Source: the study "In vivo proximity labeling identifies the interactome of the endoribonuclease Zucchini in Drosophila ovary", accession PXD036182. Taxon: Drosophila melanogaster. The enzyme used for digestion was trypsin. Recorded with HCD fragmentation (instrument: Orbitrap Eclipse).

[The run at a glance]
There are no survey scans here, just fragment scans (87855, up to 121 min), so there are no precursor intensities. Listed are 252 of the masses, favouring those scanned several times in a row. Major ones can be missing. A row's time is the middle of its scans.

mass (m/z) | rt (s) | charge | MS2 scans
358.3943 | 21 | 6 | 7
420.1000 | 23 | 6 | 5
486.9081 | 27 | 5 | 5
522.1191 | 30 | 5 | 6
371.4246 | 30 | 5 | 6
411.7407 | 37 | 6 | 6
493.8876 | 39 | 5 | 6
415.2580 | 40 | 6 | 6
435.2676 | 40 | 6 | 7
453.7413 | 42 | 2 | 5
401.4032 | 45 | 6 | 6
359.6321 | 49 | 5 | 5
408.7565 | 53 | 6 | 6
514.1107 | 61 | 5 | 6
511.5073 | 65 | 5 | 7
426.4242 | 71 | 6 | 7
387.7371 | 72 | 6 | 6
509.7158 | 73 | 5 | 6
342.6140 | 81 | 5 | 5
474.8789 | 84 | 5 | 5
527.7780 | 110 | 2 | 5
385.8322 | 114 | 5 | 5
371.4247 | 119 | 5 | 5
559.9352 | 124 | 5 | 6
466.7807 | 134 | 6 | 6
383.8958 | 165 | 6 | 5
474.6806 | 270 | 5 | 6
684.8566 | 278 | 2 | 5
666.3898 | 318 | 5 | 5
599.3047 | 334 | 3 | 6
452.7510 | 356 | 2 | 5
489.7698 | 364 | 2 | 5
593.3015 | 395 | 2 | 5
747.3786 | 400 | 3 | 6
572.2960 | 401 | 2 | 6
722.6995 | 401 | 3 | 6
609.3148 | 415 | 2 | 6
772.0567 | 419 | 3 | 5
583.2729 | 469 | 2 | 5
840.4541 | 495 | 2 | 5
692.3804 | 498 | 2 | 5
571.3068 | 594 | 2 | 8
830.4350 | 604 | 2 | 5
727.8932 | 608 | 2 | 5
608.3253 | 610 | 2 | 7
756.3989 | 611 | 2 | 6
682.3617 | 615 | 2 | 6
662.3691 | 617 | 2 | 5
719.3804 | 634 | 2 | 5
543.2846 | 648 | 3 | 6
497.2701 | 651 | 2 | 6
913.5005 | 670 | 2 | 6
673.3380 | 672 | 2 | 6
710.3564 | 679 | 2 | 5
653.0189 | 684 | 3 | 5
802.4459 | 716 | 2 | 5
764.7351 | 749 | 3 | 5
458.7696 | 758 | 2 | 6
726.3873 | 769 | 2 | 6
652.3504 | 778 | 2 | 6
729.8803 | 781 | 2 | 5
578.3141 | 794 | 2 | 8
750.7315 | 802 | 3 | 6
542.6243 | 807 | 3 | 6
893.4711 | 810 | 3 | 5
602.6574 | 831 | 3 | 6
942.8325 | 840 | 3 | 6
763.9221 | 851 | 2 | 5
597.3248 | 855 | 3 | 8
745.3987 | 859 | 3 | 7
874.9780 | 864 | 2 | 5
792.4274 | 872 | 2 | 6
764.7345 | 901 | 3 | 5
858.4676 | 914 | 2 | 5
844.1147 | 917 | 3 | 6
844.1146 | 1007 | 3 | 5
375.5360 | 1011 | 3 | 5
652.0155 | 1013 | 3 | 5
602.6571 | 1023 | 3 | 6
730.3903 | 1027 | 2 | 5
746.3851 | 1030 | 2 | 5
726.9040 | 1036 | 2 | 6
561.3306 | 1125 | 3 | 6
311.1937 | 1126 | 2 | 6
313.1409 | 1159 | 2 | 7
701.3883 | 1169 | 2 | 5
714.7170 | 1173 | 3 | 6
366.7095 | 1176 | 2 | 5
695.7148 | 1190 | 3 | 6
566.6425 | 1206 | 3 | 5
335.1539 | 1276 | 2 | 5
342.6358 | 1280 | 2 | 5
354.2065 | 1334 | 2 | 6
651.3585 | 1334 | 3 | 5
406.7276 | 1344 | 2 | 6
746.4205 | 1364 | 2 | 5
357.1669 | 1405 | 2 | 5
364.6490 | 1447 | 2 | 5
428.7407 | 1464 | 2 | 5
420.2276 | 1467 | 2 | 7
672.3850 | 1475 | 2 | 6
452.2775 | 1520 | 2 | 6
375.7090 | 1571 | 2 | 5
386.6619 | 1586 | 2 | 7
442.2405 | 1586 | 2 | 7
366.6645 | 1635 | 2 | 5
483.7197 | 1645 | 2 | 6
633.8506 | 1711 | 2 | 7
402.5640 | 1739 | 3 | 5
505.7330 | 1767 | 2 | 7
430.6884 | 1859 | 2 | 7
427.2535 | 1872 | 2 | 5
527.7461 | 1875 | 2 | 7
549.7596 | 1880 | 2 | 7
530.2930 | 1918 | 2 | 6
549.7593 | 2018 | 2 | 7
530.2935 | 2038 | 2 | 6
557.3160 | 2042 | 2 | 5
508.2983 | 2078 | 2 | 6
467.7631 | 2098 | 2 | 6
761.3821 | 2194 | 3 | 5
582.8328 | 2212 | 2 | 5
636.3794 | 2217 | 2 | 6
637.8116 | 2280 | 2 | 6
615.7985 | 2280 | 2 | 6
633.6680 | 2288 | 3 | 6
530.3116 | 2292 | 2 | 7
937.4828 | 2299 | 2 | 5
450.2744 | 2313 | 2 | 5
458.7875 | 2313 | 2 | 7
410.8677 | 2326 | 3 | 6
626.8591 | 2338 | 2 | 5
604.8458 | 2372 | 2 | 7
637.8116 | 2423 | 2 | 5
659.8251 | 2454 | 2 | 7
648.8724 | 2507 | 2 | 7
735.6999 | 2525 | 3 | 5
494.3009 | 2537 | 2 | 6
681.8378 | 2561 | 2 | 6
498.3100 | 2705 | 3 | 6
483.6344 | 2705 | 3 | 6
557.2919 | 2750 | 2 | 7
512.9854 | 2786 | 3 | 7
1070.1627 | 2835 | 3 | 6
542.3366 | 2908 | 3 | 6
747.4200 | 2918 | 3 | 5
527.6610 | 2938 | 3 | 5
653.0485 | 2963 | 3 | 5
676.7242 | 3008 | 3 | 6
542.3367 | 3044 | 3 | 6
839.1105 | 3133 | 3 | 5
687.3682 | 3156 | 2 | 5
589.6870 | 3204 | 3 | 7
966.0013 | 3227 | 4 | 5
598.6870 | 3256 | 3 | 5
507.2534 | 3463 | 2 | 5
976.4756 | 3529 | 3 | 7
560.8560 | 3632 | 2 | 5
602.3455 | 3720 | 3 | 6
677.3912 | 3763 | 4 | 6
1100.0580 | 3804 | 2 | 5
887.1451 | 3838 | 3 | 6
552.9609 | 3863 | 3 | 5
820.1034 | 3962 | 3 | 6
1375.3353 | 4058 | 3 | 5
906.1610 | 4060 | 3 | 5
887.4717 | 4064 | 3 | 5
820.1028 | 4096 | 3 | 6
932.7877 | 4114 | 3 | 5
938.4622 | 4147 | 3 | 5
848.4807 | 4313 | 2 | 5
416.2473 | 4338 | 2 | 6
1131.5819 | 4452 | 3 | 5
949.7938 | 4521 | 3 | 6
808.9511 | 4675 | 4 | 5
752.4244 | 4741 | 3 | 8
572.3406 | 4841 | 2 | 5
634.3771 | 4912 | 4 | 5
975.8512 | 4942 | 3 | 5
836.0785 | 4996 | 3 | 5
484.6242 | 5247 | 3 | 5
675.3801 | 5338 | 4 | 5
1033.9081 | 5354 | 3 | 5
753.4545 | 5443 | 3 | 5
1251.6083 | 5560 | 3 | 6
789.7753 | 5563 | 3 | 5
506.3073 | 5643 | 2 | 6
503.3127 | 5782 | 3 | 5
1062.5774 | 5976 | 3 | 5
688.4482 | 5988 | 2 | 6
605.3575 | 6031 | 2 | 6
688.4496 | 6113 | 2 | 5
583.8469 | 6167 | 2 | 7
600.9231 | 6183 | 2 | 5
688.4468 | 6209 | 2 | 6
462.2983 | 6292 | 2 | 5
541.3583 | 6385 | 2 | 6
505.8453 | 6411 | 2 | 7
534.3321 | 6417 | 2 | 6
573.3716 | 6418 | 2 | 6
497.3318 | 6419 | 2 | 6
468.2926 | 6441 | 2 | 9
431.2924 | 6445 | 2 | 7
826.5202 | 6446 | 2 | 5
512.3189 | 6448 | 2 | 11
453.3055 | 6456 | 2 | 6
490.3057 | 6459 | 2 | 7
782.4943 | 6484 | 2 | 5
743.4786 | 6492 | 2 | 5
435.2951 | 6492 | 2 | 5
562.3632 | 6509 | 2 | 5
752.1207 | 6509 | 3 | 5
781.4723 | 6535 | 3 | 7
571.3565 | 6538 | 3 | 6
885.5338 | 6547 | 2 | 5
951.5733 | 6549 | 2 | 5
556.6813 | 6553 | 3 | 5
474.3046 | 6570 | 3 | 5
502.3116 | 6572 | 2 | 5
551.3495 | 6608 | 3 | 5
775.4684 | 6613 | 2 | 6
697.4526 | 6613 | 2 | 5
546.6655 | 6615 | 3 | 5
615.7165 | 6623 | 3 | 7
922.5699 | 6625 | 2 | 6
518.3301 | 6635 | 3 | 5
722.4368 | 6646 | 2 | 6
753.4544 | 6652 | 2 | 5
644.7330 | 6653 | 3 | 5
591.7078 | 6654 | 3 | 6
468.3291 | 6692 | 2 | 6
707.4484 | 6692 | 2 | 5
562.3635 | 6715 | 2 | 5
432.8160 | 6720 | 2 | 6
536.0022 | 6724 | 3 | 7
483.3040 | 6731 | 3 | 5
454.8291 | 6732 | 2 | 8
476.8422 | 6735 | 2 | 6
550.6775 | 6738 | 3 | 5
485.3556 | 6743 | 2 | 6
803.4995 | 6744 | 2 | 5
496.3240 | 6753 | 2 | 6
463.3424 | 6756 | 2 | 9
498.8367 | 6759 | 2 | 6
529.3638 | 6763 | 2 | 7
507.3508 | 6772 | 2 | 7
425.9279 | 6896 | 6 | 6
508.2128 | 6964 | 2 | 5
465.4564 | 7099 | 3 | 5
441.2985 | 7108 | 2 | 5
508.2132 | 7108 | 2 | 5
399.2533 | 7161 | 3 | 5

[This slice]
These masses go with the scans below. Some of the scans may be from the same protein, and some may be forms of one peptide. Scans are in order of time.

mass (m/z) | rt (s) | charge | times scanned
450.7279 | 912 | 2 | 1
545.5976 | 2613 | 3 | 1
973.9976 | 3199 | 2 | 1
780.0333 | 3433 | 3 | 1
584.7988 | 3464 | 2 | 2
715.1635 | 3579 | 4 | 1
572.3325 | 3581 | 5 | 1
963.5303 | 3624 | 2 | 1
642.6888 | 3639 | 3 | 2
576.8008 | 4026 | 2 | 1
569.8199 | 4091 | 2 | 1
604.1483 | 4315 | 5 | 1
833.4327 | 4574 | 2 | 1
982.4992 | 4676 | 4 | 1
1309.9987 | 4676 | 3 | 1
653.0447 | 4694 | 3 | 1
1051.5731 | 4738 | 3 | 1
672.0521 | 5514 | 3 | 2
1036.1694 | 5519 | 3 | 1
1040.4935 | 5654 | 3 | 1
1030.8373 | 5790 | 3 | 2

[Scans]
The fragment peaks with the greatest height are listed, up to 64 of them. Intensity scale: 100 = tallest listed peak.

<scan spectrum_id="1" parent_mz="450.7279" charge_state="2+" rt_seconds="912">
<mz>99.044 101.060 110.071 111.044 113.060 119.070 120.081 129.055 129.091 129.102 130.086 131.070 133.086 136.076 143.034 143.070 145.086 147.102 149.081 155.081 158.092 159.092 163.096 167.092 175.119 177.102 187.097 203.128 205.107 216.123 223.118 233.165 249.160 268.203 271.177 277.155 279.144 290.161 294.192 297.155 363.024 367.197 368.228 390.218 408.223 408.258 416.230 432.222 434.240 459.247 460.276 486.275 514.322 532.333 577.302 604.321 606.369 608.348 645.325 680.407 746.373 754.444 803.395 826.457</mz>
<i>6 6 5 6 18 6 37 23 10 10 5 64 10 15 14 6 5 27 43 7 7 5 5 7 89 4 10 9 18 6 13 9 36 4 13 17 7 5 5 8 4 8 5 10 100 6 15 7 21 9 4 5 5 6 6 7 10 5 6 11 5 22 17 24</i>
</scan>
Assignments:
- y1 +R, 175.12
- y3 +HF, 459.25
- y4 +W, 645.33
- y5 +T, 746.37
- y6 +G, 803.40
- b2 +PG, 155.08
- y1-NH3, 158.09
- imm H, 110.07
- imm F, 120.08
- imm W, 159.09
Proposed sequence: PGTWHFR 0.98
From: alanine transaminase (Alat, Q9VYD9)

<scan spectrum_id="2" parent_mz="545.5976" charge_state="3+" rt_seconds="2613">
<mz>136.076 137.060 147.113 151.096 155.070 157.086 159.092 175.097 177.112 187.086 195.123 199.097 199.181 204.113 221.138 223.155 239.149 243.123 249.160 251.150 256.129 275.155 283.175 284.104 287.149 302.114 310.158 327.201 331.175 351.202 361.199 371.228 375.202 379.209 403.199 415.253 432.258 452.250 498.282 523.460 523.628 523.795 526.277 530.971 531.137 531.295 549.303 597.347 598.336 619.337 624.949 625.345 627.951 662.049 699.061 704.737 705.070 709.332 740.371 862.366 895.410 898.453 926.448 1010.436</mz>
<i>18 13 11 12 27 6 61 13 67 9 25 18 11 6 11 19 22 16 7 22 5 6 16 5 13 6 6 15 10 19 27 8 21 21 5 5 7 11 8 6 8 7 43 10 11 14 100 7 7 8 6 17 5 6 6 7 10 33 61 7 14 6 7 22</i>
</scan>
Assignments:
- y1 +K, 147.11
- y3 +GF, 351.20
- y4 +T, 452.25
- y5 +P, 549.30
- y5++, 275.16
- y6 +C(cam), 709.33
- y7 +W, 895.41
- y8 +D, 1010.44
- b2 +HI, 251.15
- b3 +Q, 379.21
- b4 +F, 526.28
- b5 +V, 625.35
- b6 +D, 740.37
- b7 +W, 926.45
- y5-H2O, 531.30
- b3-H2O, 361.20
- a2, 223.16
- a4, 498.28
- a5, 597.35
- a7, 898.45
- int PTG, 256.13
- int DW, 302.11
- int QFV, 375.20
- int PTGF, 403.20
- imm W, 159.09
Proposed sequence: HIQFVDWC(cam)PTGFK 0.99
From: Tubulin alpha-4 chain (alphaTub67C, P06606)

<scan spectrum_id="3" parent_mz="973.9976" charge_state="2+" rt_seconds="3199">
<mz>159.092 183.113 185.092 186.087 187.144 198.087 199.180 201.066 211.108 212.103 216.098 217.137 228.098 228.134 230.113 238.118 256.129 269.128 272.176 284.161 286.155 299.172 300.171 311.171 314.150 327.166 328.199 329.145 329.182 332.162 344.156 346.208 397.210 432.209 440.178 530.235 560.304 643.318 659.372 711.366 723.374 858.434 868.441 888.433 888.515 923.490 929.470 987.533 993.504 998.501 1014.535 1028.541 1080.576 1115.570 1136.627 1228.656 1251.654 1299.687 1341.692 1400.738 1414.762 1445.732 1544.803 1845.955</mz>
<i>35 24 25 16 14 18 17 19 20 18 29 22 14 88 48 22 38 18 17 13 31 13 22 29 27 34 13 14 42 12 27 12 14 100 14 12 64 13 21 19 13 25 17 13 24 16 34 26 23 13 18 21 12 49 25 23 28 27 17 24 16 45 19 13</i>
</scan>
Assignments:
- y3 +SYK, 397.21
- y6 +SNL, 711.37
- y7 +F, 858.43
- y8 +A, 929.47
- y9 +V, 1028.54
- y10 +S, 1115.57
- y11 +I, 1228.66
- y12 +A, 1299.69
- y13 +T, 1400.74
- b3 +MLS, 332.16
- b3-H2O, 314.15
- a2, 217.14
Proposed sequence: MLSNTTAISVAFSNLSYK 0.99
From: Tubulin alpha-4 chain (alphaTub67C, P06606)

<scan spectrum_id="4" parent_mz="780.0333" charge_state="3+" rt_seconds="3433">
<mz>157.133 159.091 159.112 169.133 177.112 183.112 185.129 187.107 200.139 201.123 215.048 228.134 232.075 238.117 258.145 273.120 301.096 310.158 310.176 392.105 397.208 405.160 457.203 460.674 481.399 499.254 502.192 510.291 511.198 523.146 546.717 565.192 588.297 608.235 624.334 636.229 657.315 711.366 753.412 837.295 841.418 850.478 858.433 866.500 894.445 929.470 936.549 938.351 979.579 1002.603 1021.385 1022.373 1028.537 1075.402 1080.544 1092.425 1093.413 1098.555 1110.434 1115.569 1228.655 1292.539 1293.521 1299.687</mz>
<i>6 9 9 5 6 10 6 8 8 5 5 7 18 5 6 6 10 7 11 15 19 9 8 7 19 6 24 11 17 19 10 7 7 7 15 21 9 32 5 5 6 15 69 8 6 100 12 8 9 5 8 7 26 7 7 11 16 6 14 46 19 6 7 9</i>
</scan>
Compared with scan 3, the neutral mass is about 391.10 Da heavier. Recurring here: scan 3's y3, y6, y7, y8, y9, y10, y11 and y12.
Assignments:
- y2 +YK, 310.18
- y3 +S, 397.21
- y4 +L, 510.29
- y5 +N, 624.33
- y6 +S, 711.37
- y7 +F, 858.43
- y8 +A, 929.47
- y9 +V, 1028.54
- y10 +S, 1115.57
- y11 +I, 1228.66
- y12 +A, 1299.69
- b2 +AC(cam), 232.08
- b3 +C(cam), 392.11
- b4 +M, 523.15
- b5 +L, 636.23
- b7 +SN, 837.30
- b8 +T, 938.35
- b10 +TA, 1110.43
- b9-H2O, 1021.39
- b9-NH3, 1022.37
- b10-H2O, 1092.43
- b10-NH3, 1093.41
- b12-H2O, 1292.54
- b12-NH3, 1293.52
- a5, 608.24
- int AI-CO, 157.13
- int SV-CO, 159.11
- int LS-H2O, 183.11
- int AI, 185.13
- int SV, 187.11
- int NL-CO, 200.14
- int LS, 201.12
- int NL, 228.13
- int SVA, 258.15
- int C(cam)ML, 405.16
- int C(cam)C(cam)ML, 565.19
Proposed sequence: AC(cam)C(cam)MLSNTTAISVAFSNLSYK 0.99
From: Tubulin alpha-4 chain (alphaTub67C, P06606)

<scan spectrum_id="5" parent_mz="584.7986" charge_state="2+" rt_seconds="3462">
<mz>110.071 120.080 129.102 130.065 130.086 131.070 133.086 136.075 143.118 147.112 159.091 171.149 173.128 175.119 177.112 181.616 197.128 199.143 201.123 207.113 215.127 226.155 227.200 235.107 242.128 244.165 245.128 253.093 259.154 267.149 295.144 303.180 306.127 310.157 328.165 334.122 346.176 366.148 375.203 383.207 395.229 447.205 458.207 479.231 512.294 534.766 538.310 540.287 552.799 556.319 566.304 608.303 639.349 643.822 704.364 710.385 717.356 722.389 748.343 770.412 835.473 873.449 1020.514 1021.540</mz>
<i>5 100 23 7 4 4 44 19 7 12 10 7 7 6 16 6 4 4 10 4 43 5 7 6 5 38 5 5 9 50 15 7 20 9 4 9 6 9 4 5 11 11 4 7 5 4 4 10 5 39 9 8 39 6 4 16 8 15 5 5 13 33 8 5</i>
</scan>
Assignments:
- y1 +K, 147.11
- y2 +P, 244.17
- y6, 722.39
- y7 +I, 835.47
- b2 +M(ox)W, 334.12
- b3 +I, 447.21
- y1-H2O, 129.10
- y1-NH3, 130.09
- y2-H2O, 226.16
- b3-CH4SO, 383.21
- b6-CH4SO, 748.34
- a2, 306.13
- parent-CH4SO++, 552.80
- int SFM, 366.15
- int ISFM, 479.23
- imm F, 120.08
- imm W, 159.09
Proposed sequence: M(ox)WISFMIPK 0.99
From: LD45860p (REG, Q9V3P3)

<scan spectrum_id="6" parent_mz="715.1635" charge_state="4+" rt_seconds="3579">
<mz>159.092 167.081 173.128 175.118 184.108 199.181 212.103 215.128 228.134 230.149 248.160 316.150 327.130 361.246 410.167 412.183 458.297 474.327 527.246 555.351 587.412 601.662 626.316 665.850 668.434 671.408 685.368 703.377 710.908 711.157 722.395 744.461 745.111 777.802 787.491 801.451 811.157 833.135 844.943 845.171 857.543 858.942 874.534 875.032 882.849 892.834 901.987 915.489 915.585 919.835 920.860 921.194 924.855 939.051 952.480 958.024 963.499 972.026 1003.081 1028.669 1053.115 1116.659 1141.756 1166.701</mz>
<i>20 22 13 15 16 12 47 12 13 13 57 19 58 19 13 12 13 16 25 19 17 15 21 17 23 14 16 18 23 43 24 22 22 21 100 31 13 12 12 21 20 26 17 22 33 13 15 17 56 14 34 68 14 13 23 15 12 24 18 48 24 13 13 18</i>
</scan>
Assignments:
- y2 +TK, 248.16
- y3 +I, 361.25
- y4 +L, 474.33
- y5 +L, 587.41
- y7 +AE, 787.49
- y8 +K, 915.59
- y8++, 458.30
- y9 +L, 1028.67
- y10 +I, 1141.76
- y15++, 874.53
- y16++ +E, 939.05
- y17++ +Q, 1003.08
- y19++ +KV, 1116.66
- y20+++ +V, 777.80
- y23+++ +DTV, 882.85
- y24+++ +N, 920.86
- b2 +PN, 212.10
- b3 +D, 327.13
- b5 +TV, 527.25
- b6 +V, 626.32
- b15++, 858.94
- b16++ +I, 915.49
- b17++ +L, 972.03
- b22+++, 833.14
- y2-H2O, 230.15
- b4-H2O, 410.17
- a2, 184.11
- parent-NH3++++, 710.91
- int VQ, 228.13
- int DTV, 316.15
- parent-NH3++++ 13C, 711.16
- y15++ 13C, 875.03
- y24+++ 13C, 921.19
Proposed sequence: PNDTVVKVQEYKDSLILKAELLITK 0.99
From: LD45860p (REG, Q9V3P3)

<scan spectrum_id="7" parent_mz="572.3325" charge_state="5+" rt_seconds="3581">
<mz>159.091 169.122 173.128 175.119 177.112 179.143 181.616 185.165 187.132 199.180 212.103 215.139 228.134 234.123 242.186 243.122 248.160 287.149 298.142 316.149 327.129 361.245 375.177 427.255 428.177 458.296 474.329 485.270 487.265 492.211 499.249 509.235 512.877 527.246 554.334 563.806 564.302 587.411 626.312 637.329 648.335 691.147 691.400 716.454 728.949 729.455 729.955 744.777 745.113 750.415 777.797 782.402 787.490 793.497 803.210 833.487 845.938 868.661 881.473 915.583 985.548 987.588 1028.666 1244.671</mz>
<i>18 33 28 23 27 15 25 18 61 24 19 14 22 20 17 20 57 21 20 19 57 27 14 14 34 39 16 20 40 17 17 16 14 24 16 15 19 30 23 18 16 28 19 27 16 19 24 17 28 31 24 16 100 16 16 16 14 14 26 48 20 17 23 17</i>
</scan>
The same neutral mass as scan 6, at another charge and at about the same time. The peaks in common include that scan's y3, y4, y5, y7, y8, y8++, y9 and y20+++.
Assignments:
- y2 +TK, 248.16
- y3 +I, 361.25
- y4 +L, 474.33
- y5 +L, 587.41
- y6 +E, 716.45
- y7 +A, 787.49
- y8 +K, 915.58
- y8++, 458.30
- y9 +L, 1028.67
- y13++, 728.95
- y19+++, 744.78
- y20+++ +V, 777.80
- b2 +PN, 212.10
- b3 +D, 327.13
- b4 +T, 428.18
- b5 +V, 527.25
- b6 +V, 626.31
- b11++, 637.33
- b5-H2O, 509.24
- a5, 499.25
- int DTV-H2O, 298.14
- int DTV, 316.15
- int AELL, 427.26
- int KVQE, 485.27
- y13++ 13C, 729.46
- y13++ 13C2, 729.96
- y19+++ 13C, 745.11
Proposed sequence: PNDTVVKVQEYKDSLILKAELLITK 0.99
From: LD45860p (REG, Q9V3P3)

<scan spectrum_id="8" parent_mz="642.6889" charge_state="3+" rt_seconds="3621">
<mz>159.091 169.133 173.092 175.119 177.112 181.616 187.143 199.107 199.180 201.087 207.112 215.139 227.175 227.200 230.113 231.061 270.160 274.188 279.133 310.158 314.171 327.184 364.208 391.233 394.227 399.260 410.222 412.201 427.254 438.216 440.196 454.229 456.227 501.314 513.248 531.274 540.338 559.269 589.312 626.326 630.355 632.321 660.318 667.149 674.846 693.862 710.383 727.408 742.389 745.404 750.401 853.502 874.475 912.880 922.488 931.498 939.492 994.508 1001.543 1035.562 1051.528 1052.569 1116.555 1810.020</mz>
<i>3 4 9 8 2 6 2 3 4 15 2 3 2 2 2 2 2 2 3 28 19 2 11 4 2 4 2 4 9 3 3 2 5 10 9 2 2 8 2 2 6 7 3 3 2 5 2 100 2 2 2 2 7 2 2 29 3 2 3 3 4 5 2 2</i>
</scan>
Assignments:
- y1 +R, 175.12
- y2 +V, 274.19
- y4 +NI, 501.31
- y5 +E, 630.36
- y6 +P, 727.41
- y6++, 364.21
- y7 +F, 874.48
- y8 +G, 931.50
- y10++ +TK(bio), 693.86
- y11++ +I, 750.40
- b2 +AE, 201.09
- b3 +L, 314.17
- b4 +L, 427.25
- b5 +I, 540.34
- b8 +TK(bio)G, 1052.57
- y6-NH3, 710.38
- a2, 173.09
- a4, 399.26
- int IT-CO, 187.14
- int LL-CO, 199.18
- int IT, 215.14
- int LL, 227.18
- int K(bio)G, 412.20
- int TK(bio)-H2O, 438.22
- int PENI, 454.23
- int TK(bio), 456.23
- int TK(bio)G, 513.25
- int K(bio)GF, 559.27
- int TK(bio)GF, 660.32
Proposed sequence: AELLITK(bio)GFPENIVR 0.90
From: LD45860p (REG, Q9V3P3)

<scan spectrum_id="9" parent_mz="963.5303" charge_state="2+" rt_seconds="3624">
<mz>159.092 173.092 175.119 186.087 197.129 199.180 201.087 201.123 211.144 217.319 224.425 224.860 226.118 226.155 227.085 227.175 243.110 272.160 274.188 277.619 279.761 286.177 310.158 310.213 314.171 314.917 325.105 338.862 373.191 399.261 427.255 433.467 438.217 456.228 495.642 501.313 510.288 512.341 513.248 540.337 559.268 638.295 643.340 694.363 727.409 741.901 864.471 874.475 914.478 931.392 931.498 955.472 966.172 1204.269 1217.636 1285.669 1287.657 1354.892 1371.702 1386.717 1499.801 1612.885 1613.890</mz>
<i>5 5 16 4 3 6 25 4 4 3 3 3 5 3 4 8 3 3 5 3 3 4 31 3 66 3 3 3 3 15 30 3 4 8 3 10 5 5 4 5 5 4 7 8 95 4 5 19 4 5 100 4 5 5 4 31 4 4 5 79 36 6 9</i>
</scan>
Same neutral mass as scan 8, at another charge and at about the same time. The peaks in common include that scan's b4, b5, y1, y2, y4, y6, y7 and y8.
Assignments:
- y1 +R, 175.12
- y2 +V, 274.19
- y4 +NI, 501.31
- y6 +PE, 727.41
- y7 +F, 874.48
- y8 +G, 931.50
- y9 +K(bio), 1285.67
- y9++, 643.34
- y10 +T, 1386.72
- y11 +I, 1499.80
- y12 +L, 1612.89
- b2 +AE, 201.09
- b3 +L, 314.17
- b4 +L, 427.26
- b5 +I, 540.34
- y8-NH3, 914.48
- a2, 173.09
- a3, 286.18
- a4, 399.26
- a5, 512.34
- int LL-CO, 199.18
- int LL, 227.18
- int TK(bio)-H2O, 438.22
- int TK(bio), 456.23
- int TK(bio)G, 513.25
- int K(bio)GF, 559.27
- y12 13C, 1613.89
Proposed sequence: AELLITK(bio)GFPENIVR 0.90
From: LD45860p (REG, Q9V3P3)

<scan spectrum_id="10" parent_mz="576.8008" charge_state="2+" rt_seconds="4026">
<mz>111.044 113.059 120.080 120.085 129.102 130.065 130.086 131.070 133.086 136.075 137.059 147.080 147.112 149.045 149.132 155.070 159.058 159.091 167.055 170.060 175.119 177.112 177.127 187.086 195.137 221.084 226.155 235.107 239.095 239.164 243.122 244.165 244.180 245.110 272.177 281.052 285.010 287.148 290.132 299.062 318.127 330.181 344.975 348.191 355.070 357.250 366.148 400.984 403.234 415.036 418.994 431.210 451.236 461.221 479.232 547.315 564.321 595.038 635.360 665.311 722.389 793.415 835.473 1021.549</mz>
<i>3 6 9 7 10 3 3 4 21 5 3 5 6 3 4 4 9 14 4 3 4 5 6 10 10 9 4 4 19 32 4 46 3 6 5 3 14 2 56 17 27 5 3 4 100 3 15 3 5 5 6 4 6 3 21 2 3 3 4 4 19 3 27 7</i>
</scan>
Relative to scan 5, the neutral mass is about 16.00 Da lighter. Recurring here: that scan's y1, y2, y6 and y7. Moved by the same mass: that scan's b2 to 318.13, b3 to 431.21.
Assignments:
- y1 +K, 147.11
- y2 +P, 244.17
- y3 +I, 357.25
- y5 +FM, 635.36
- y6 +S, 722.39
- y7 +I, 835.47
- y8 +W, 1021.55
- b2 +MW, 318.13
- b3 +I, 431.21
- b5 +SF, 665.31
- y1-H2O, 129.10
- y1-NH3, 130.09
- y2-H2O, 226.16
- a2, 290.13
- int ISF-H2O, 330.18
- int ISF, 348.19
- int SFM, 366.15
- int ISFM, 479.23
- imm F, 120.08
- imm W, 159.09
Proposed sequence: MWISFMIPK 0.99
From: LD45860p (REG, Q9V3P3)

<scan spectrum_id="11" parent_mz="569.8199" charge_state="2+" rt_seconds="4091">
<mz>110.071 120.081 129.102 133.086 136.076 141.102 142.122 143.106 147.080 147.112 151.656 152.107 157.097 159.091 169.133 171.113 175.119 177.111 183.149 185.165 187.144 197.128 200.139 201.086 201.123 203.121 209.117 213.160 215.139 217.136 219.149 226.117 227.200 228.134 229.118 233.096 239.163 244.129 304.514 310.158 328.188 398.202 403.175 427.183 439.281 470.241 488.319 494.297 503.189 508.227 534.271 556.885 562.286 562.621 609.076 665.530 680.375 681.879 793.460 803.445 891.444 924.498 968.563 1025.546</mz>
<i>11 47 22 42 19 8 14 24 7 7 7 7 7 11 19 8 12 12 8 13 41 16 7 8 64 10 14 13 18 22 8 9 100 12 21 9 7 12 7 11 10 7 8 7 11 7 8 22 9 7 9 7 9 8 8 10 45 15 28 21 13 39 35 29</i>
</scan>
Assignments:
- y1 +K, 147.11
- y4 +SFI, 494.30
- y5 +W, 680.38
- y6 +L, 793.46
- y7 +M, 924.50
- y8 +T, 1025.55
- b2 +IT, 215.14
- y1-H2O, 129.10
- b2-H2O, 197.13
- a2, 187.14
- int LWSF, 534.27
- imm F, 120.08
- imm W, 159.09
Proposed sequence: ITMLWSFIK 0.99
From: ATP-dependent RNA helicase (cg5800, Q9VX34)

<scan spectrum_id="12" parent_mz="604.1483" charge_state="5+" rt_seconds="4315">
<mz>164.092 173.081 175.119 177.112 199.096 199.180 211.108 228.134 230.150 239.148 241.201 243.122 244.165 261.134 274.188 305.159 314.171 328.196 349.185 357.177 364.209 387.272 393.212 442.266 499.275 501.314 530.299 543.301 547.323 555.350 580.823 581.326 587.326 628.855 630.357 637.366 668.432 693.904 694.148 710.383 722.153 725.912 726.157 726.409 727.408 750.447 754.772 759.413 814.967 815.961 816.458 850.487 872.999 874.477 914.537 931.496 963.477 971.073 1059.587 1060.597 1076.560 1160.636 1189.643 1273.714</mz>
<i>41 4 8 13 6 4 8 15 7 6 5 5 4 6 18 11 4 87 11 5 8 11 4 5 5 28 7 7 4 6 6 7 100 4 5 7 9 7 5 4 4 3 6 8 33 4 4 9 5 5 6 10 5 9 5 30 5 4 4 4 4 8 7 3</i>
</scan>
Against scan 9, this peptide measures about 1090.66 Da heavier. The peaks in common include that scan's y1, y2, y4, y6, y7 and y8.
Assignments:
- y1 +R, 175.12
- y2 +V, 274.19
- y3 +I, 387.27
- y4 +N, 501.31
- y5 +E, 630.36
- y6 +P, 727.41
- y6++, 364.21
- y7 +F, 874.48
- y8 +G, 931.50
- y9 +K, 1059.59
- y9++, 530.30
- y10 +T, 1160.64
- y10++, 580.82
- y11 +I, 1273.71
- y11++, 637.37
- y12++ +L, 693.90
- y13++ +L, 750.45
- y14++ +E, 814.97
- y15++ +A, 850.49
- y16++ +K, 914.54
- y17++ +L, 971.07
- b2 +VQ, 228.13
- b3 +E, 357.18
- b8, 963.48
- b9 +I, 1076.56
- b10 +L, 1189.64
- b13++ +KAE, 759.41
- b14++ +L, 815.96
- y6-NH3, 710.38
- y11-NH3++, 628.86
- b2-NH3, 211.11
- int TK, 230.15
- int AEL, 314.17
- int LKAE, 442.27
- y10++ 13C, 581.33
- b14++ 13C, 816.46
- y9 13C, 1060.60
Proposed sequence: VQEYKDSLILKAELLITKGFPENIVR 0.99
From: LD45860p (REG, Q9V3P3)

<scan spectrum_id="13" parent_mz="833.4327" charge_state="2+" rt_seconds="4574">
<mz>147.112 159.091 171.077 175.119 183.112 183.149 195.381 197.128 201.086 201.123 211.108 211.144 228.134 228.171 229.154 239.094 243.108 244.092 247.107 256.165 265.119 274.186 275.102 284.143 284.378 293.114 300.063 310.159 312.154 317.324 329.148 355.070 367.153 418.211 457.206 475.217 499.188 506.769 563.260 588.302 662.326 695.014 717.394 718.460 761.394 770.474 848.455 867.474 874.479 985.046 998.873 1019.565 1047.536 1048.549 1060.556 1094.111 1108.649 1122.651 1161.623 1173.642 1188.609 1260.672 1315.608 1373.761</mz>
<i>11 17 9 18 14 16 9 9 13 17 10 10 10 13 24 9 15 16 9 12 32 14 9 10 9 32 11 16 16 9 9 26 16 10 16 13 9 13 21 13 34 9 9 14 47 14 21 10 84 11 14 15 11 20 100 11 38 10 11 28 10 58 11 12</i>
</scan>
Assignments:
- y1 +R, 175.12
- y2 +V, 274.19
- y4 +C(cam)E, 563.26
- y5 +V, 662.33
- y6 +V, 761.39
- y7 +L, 874.48
- y8 +W, 1060.56
- y9 +L, 1173.64
- y10 +S, 1260.67
- y11 +L, 1373.76
- b2 +EY, 293.11
- b2-H2O, 275.10
- b4-H2O, 475.22
- b5-H2O, 588.30
- a2, 265.12
- int LS-H2O, 183.11
- int LS, 201.12
- imm W, 159.09
Proposed sequence: EYLSLWLVVC(cam)EVR 0.90
From: LD45860p (REG, Q9V3P3)

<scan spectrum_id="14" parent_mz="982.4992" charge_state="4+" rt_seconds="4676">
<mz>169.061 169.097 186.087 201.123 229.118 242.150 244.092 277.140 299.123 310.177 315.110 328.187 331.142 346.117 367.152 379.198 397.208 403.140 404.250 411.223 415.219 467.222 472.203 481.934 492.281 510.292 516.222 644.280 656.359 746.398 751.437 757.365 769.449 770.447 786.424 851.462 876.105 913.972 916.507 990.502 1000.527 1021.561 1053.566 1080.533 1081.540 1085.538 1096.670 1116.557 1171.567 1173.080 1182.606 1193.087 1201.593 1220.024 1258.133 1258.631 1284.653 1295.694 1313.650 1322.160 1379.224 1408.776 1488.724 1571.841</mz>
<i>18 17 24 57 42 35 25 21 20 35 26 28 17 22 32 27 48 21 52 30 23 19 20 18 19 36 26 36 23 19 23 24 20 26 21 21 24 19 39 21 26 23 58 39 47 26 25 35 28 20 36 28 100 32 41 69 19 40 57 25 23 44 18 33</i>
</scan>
Assignments:
- y4, 404.25
- y7 +NLD, 746.40
- y9 +GI, 916.51
- y10 +H, 1053.57
- y11 +E, 1182.61
- y12 +L, 1295.69
- y13 +L, 1408.78
- y14 +Y, 1571.84
- y14++, 786.42
- y17++ +WEL, 1000.53
- y18++ +C(cam), 1080.53
- y20++ +NA, 1173.08
- y21++ +G, 1201.59
- y22++ +I, 1258.13
- y23++ +Q, 1322.16
- b2 +EV, 229.12
- b3 +V, 328.19
- b4 +S, 415.22
- b6 +IQ, 656.36
- b7 +I, 769.45
- b11, 1171.57
- b12 +I, 1284.65
- y21-NH3++, 1193.09
- y23-NH3++, 1313.65
- b3-H2O, 310.18
- b4-H2O, 397.21
- b5-H2O, 510.29
- b7-H2O, 751.44
- a2, 201.12
- int GQ, 186.09
- int IQ, 242.15
- int C(cam)GI, 331.14
- int GQC(cam), 346.12
- int GQC(cam)G, 403.14
- y22++ 13C, 1258.63
Proposed sequence: EVVSIQIGQC(cam)GIQIGNAC(cam)WELYLLEHGINLDGSLK 0.99
From: Tubulin alpha-4 chain (alphaTub67C, P06606)

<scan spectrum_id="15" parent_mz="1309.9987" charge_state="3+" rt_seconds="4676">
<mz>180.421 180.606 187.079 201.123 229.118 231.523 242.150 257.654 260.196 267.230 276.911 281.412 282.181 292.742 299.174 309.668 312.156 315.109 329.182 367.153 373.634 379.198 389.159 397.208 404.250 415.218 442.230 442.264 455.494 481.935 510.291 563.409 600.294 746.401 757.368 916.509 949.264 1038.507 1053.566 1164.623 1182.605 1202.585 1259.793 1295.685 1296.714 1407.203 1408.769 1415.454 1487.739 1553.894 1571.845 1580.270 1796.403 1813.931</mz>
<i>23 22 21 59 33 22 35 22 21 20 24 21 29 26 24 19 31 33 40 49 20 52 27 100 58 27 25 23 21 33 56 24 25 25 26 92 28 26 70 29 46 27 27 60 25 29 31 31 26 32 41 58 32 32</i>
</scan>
Assignments:
- y2 +LK, 260.20
- y4 +GS, 404.25
- y7 +NLD, 746.40
- y9 +GI, 916.51
- y10 +H, 1053.57
- y11 +E, 1182.61
- y12 +L, 1295.69
- y13 +L, 1408.77
- y14 +Y, 1571.85
- y25++, 1407.20
- b2 +EV, 229.12
- b4 +VS, 415.22
- b4-H2O, 397.21
- b5-H2O, 510.29
- a2, 201.12
- int IQ, 242.15
- int SIQ, 329.18
- int SIQI, 442.26
Proposed sequence: EVVSIQIGQC(cam)GIQIGNAC(cam)WELYLLEHGINLDGSLK with an M+1 precursor 0.80 or anything else 0.20
From: Tubulin alpha-4 chain (alphaTub67C, P06606), if the peptide is right

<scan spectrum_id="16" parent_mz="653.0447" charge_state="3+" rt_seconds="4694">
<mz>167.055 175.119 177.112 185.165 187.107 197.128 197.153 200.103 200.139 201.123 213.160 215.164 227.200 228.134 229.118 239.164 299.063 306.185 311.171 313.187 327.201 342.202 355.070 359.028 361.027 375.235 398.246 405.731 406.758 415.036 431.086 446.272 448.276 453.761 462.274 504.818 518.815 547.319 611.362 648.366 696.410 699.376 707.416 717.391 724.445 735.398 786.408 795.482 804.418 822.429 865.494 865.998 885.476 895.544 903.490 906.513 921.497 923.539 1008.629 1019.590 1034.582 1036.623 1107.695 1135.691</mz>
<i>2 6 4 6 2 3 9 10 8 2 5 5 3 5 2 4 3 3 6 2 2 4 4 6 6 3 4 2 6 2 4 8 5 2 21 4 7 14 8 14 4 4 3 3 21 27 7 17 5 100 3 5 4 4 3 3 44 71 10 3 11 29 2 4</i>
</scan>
Assignments:
- y1 +R, 175.12
- y3 +SL, 375.24
- y4 +A, 446.27
- y5 +T, 547.32
- y6 +T, 648.37
- y7 +S, 735.40
- y8 +S, 822.43
- y9 +V, 921.50
- y10 +I, 1034.58
- y16++, 865.49
- b2 +NL, 228.13
- b5 +NRL, 611.36
- b5++, 306.19
- b6 +I, 724.45
- b7 +A, 795.48
- b7++, 398.25
- b8 +Q, 923.54
- b8++, 462.27
- b9 +I, 1036.62
- b9++, 518.82
- b10 +V, 1135.69
- y7-H2O, 717.39
- y8-H2O, 804.42
- y9-H2O, 903.49
- b6-NH3, 707.42
- b8-NH3, 906.51
- b8-NH3++, 453.76
- b9-NH3, 1019.59
- a2, 200.14
- a8, 895.54
- a9, 1008.63
- a10, 1107.70
- int IV-CO, 185.17
- int VS, 187.11
- int AQ, 200.10
- int SL, 201.12
- int IV, 213.16
- int IAQ, 313.19
- y16++ 13C, 866.00
Proposed sequence: NLNRLIAQIVSSTTASLR 0.99
From: Tubulin alpha-4 chain (alphaTub67C, P06606)

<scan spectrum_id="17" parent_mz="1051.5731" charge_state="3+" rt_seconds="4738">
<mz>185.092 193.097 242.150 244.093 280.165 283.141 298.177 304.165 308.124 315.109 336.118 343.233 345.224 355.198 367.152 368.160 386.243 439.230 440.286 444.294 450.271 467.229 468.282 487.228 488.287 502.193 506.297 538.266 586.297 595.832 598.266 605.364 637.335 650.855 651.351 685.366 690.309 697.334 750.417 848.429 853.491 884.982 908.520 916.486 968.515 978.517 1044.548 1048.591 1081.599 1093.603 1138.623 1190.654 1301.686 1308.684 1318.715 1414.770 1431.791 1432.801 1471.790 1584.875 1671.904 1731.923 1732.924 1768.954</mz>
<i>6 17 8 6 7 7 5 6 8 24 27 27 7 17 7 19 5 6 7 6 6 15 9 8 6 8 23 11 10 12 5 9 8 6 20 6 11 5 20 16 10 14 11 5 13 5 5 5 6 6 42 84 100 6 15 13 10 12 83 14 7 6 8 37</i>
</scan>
Assignments:
- y3 +PVK, 343.23
- y4 +Y, 506.30
- y5 +V, 605.36
- y8 +GFV, 908.52
- y10 +GQ, 1093.60
- y11 +P, 1190.65
- y11++, 595.83
- y12 +Q, 1318.72
- y13 +I, 1431.79
- y17, 1731.92
- y20++ +DQI, 1044.55
- b3 +YGF, 368.16
- b4 +V, 467.23
- b6 +IA, 651.35
- b7 +V, 750.42
- b12, 1308.68
- y4-H2O, 488.29
- y12-NH3, 1301.69
- y13-NH3, 1414.77
- a2, 193.10
- a4, 439.23
- int QI, 242.15
- int DQ, 244.09
- int QPG, 283.14
- int GFV, 304.17
- int PGQGF, 487.23
- int PGQGFV, 586.30
- y13 13C, 1432.80
- y17 13C, 1732.92
Proposed sequence: YGFVIAVTTIDQIGSGVIQPGQGFVVYPVK 0.99
From: DNA-directed RNA polymerase II subunit RPB7 (Polr2G, Q9VFB5)

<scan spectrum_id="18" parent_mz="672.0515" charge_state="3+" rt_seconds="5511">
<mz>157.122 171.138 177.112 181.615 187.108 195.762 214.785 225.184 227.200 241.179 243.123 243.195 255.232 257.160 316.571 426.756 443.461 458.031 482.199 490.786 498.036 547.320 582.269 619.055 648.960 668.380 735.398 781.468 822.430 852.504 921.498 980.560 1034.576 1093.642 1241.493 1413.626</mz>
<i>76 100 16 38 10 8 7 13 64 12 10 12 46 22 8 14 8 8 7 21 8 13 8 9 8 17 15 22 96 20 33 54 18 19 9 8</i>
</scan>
Assignments:
- y5, 547.32
- y7 +ST, 735.40
- y8 +S, 822.43
- y9 +V, 921.50
- y10 +I, 1034.58
- b5, 668.38
- b6 +I, 781.47
- b7 +A, 852.50
- b7++, 426.76
- b8 +Q, 980.56
- b8++, 490.79
- b9 +I, 1093.64
- a2, 257.16
- int VS, 187.11
Proposed sequence: (cam)-NLNRLIAQIVSSTTASLR 0.30 or anything else 0.70
From: Tubulin alpha-4 chain (alphaTub67C, P06606), if the peptide is right

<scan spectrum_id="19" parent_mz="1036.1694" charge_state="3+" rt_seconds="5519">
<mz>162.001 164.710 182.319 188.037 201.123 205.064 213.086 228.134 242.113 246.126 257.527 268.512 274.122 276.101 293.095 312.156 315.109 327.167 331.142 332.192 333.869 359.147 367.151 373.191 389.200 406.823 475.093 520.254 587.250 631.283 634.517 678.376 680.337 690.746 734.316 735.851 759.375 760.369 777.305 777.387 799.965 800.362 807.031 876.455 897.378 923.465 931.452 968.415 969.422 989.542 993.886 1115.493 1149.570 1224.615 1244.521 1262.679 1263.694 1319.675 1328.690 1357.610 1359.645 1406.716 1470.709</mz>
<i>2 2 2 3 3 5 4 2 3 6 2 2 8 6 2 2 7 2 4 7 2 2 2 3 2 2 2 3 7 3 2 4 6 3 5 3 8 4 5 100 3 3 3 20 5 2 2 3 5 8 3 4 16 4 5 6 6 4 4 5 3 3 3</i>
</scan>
Assignments:
- y3 +GQK, 332.19
- y6++ +SGF, 312.16
- y7 +G, 680.34
- y8 +P, 777.39
- y8++, 389.20
- y9 +V, 876.46
- y10 +I, 989.54
- y11 +C(cam), 1149.57
- y13 +GI, 1319.68
- y14 +S, 1406.72
- b2 +GM(ox), 205.06
- b3 +A, 276.10
- b6 +PDV, 587.25
- b7 +F, 734.32
- b8 +Y, 897.38
- b9 +A, 968.42
- b10 +F, 1115.49
- b11 +E, 1244.52
- b12 +L, 1357.61
- b13 +L, 1470.71
- y8-H2O, 759.38
- y8-NH3, 760.37
- y18-NH3++, 923.47
- int PD, 213.09
- int PGS, 242.11
- int IC(cam)-CO, 246.13
- int IC(cam), 274.12
- int GIC(cam), 331.14
- int C(cam)IV, 373.19
Proposed sequence: GM(ox)APDVFYAFELLETSGIC(cam)IVPGSGFGQK 0.99
From: alanine transaminase (Alat, Q9VYD9)

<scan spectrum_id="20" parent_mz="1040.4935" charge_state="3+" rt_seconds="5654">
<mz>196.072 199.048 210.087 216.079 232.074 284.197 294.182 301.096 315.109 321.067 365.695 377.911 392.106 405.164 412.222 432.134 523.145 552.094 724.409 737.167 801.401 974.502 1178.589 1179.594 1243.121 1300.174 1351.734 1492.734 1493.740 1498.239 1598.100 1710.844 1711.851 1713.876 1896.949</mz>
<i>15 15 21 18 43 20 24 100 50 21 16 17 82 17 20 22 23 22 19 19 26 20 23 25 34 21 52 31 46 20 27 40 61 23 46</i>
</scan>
Against scan 4, this peptide measures about 781.38 Da heavier. The peaks in common include scan 4's b2, b3 and b4. Shifted by that mass: scan 4's y3 to 1178.59 (y9 here), y6 to 1492.73 (y12 here), y8 to 1710.84 (y14 here), y10 to 1896.95 (y16 here).
Assignments:
- y2 +FK, 294.18
- y9, 1178.59
- y12 +SNL, 1492.73
- y14 +AF, 1710.84
- y16 +SV, 1896.95
- b2 +AC(cam), 232.07
- b3 +C(cam), 392.11
- b4 +M, 523.15
- int C(cam)ML, 405.16
- y9 13C, 1179.59
- y12 13C, 1493.74
- y14 13C, 1711.85
Proposed sequence: AC(cam)C(cam)MLSNTTAISVAFSNLSYKFDLMFK 0.90
From: Tubulin alpha-4 chain (alphaTub67C, P06606)

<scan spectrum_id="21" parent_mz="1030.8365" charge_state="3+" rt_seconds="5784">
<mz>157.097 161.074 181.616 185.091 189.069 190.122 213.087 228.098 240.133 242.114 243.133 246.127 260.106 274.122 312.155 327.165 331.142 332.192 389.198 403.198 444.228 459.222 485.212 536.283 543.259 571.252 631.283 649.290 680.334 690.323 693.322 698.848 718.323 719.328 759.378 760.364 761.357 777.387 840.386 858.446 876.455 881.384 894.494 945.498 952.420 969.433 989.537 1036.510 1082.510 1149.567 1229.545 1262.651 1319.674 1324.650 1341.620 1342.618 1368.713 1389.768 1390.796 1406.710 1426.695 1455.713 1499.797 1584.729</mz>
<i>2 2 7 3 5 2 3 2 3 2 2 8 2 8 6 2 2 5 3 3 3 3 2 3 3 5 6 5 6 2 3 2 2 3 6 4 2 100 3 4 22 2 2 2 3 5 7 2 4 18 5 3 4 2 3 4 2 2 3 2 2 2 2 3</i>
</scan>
Compared with scan 19, the neutral mass is about 16.00 Da lighter. The peaks in common include that scan's y7, y8, y8++, y9, y10, y11, y13 and y14. Shifted by that mass: that scan's b2 to 189.07, b3 to 260.11, b6 to 571.25, b7 to 718.32, b8 to 881.38.
Assignments:
- y3 +GQK, 332.19
- y4++ +F, 240.13
- y5 +G, 536.28
- y7 +GS, 680.33
- y8 +P, 777.39
- y8++, 389.20
- y9 +V, 876.46
- y10 +I, 989.54
- y11 +C(cam), 1149.57
- y12 +I, 1262.65
- y13 +G, 1319.67
- y14 +S, 1406.71
- b2 +GM, 189.07
- b3 +A, 260.11
- b6 +PDV, 571.25
- b7 +F, 718.32
- b8 +Y, 881.38
- b9 +A, 952.42
- b12 +FEL, 1341.62
- y8-H2O, 759.38
- y8-NH3, 760.36
- y9-H2O, 858.45
- a2, 161.07
- a6, 543.26
- a7, 690.32
- int PD-CO, 185.09
- int PD, 213.09
- int PGS, 242.11
- int EL, 243.13
- int IC(cam)-CO, 246.13
- int IC(cam), 274.12
- int PDV, 312.16
- int GIC(cam), 331.14
- int GIC(cam)I, 444.23
- int PDVF, 459.22
- int PDVFYA, 693.32
- b12 13C, 1342.62
Proposed sequence: GMAPDVFYAFELLETSGIC(cam)IVPGSGFGQK 0.99
From: alanine transaminase (Alat, Q9VYD9)

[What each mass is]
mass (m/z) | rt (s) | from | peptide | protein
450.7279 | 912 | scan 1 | PGTWHFR | Alat
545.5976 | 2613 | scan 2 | HIQFVDWC(cam)PTGFK | alphaTub67C
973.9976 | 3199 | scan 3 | MLSNTTAISVAFSNLSYK | alphaTub67C
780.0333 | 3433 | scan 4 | AC(cam)C(cam)MLSNTTAISVAFSNLSYK | alphaTub67C
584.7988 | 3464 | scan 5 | M(ox)WISFMIPK | REG
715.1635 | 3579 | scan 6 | PNDTVVKVQEYKDSLILKAELLITK | REG
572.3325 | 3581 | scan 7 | PNDTVVKVQEYKDSLILKAELLITK | REG
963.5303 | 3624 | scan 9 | AELLITK(bio)GFPENIVR | REG
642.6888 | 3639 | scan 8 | AELLITK(bio)GFPENIVR | REG
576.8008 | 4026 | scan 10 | MWISFMIPK | REG
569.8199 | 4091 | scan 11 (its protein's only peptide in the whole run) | ITMLWSFIK | ATP-dependent RNA helicase (Q9VX34) (rests on one peptide)
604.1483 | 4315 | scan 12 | VQEYKDSLILKAELLITKGFPENIVR | REG
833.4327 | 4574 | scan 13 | EYLSLWLVVC(cam)EVR | REG
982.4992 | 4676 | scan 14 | EVVSIQIGQC(cam)GIQIGNAC(cam)WELYLLEHGINLDGSLK | alphaTub67C
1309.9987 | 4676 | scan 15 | EVVSIQIGQC(cam)GIQIGNAC(cam)WELYLLEHGINLDGSLK with an M+1 precursor (uncertain) | alphaTub67C, if the peptide is right
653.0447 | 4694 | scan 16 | NLNRLIAQIVSSTTASLR | alphaTub67C
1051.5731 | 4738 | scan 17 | YGFVIAVTTIDQIGSGVIQPGQGFVVYPVK | Polr2G
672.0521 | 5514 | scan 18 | (cam)-NLNRLIAQIVSSTTASLR (only a guess) | alphaTub67C, if the peptide is right
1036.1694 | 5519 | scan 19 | GM(ox)APDVFYAFELLETSGIC(cam)IVPGSGFGQK | Alat
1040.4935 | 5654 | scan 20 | AC(cam)C(cam)MLSNTTAISVAFSNLSYKFDLMFK | alphaTub67C
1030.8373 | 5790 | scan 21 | GMAPDVFYAFELLETSGIC(cam)IVPGSGFGQK | Alat

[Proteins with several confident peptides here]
- Scans 1, 19 and 21: 2 peptides of alanine transaminase (Alat, Q9VYD9). These scans cover residues 511-546 of its 575 residues.
- Scans 2, 3, 4, 14, 16 and 20: 6 peptides of Tubulin alpha-4 chain (alphaTub67C, P06606). These scans cover residues 3-37, 237-254, 351-363 and 385-411 of its 462 residues. Scans 15 and 18 may belong here too.
- Scans 5, 6, 7, 8, 9, 10, 12 and 13: 5 peptides of LD45860p (REG, Q9V3P3). These scans cover residues 2-34, 129-137 and 204-216 of its 245 residues.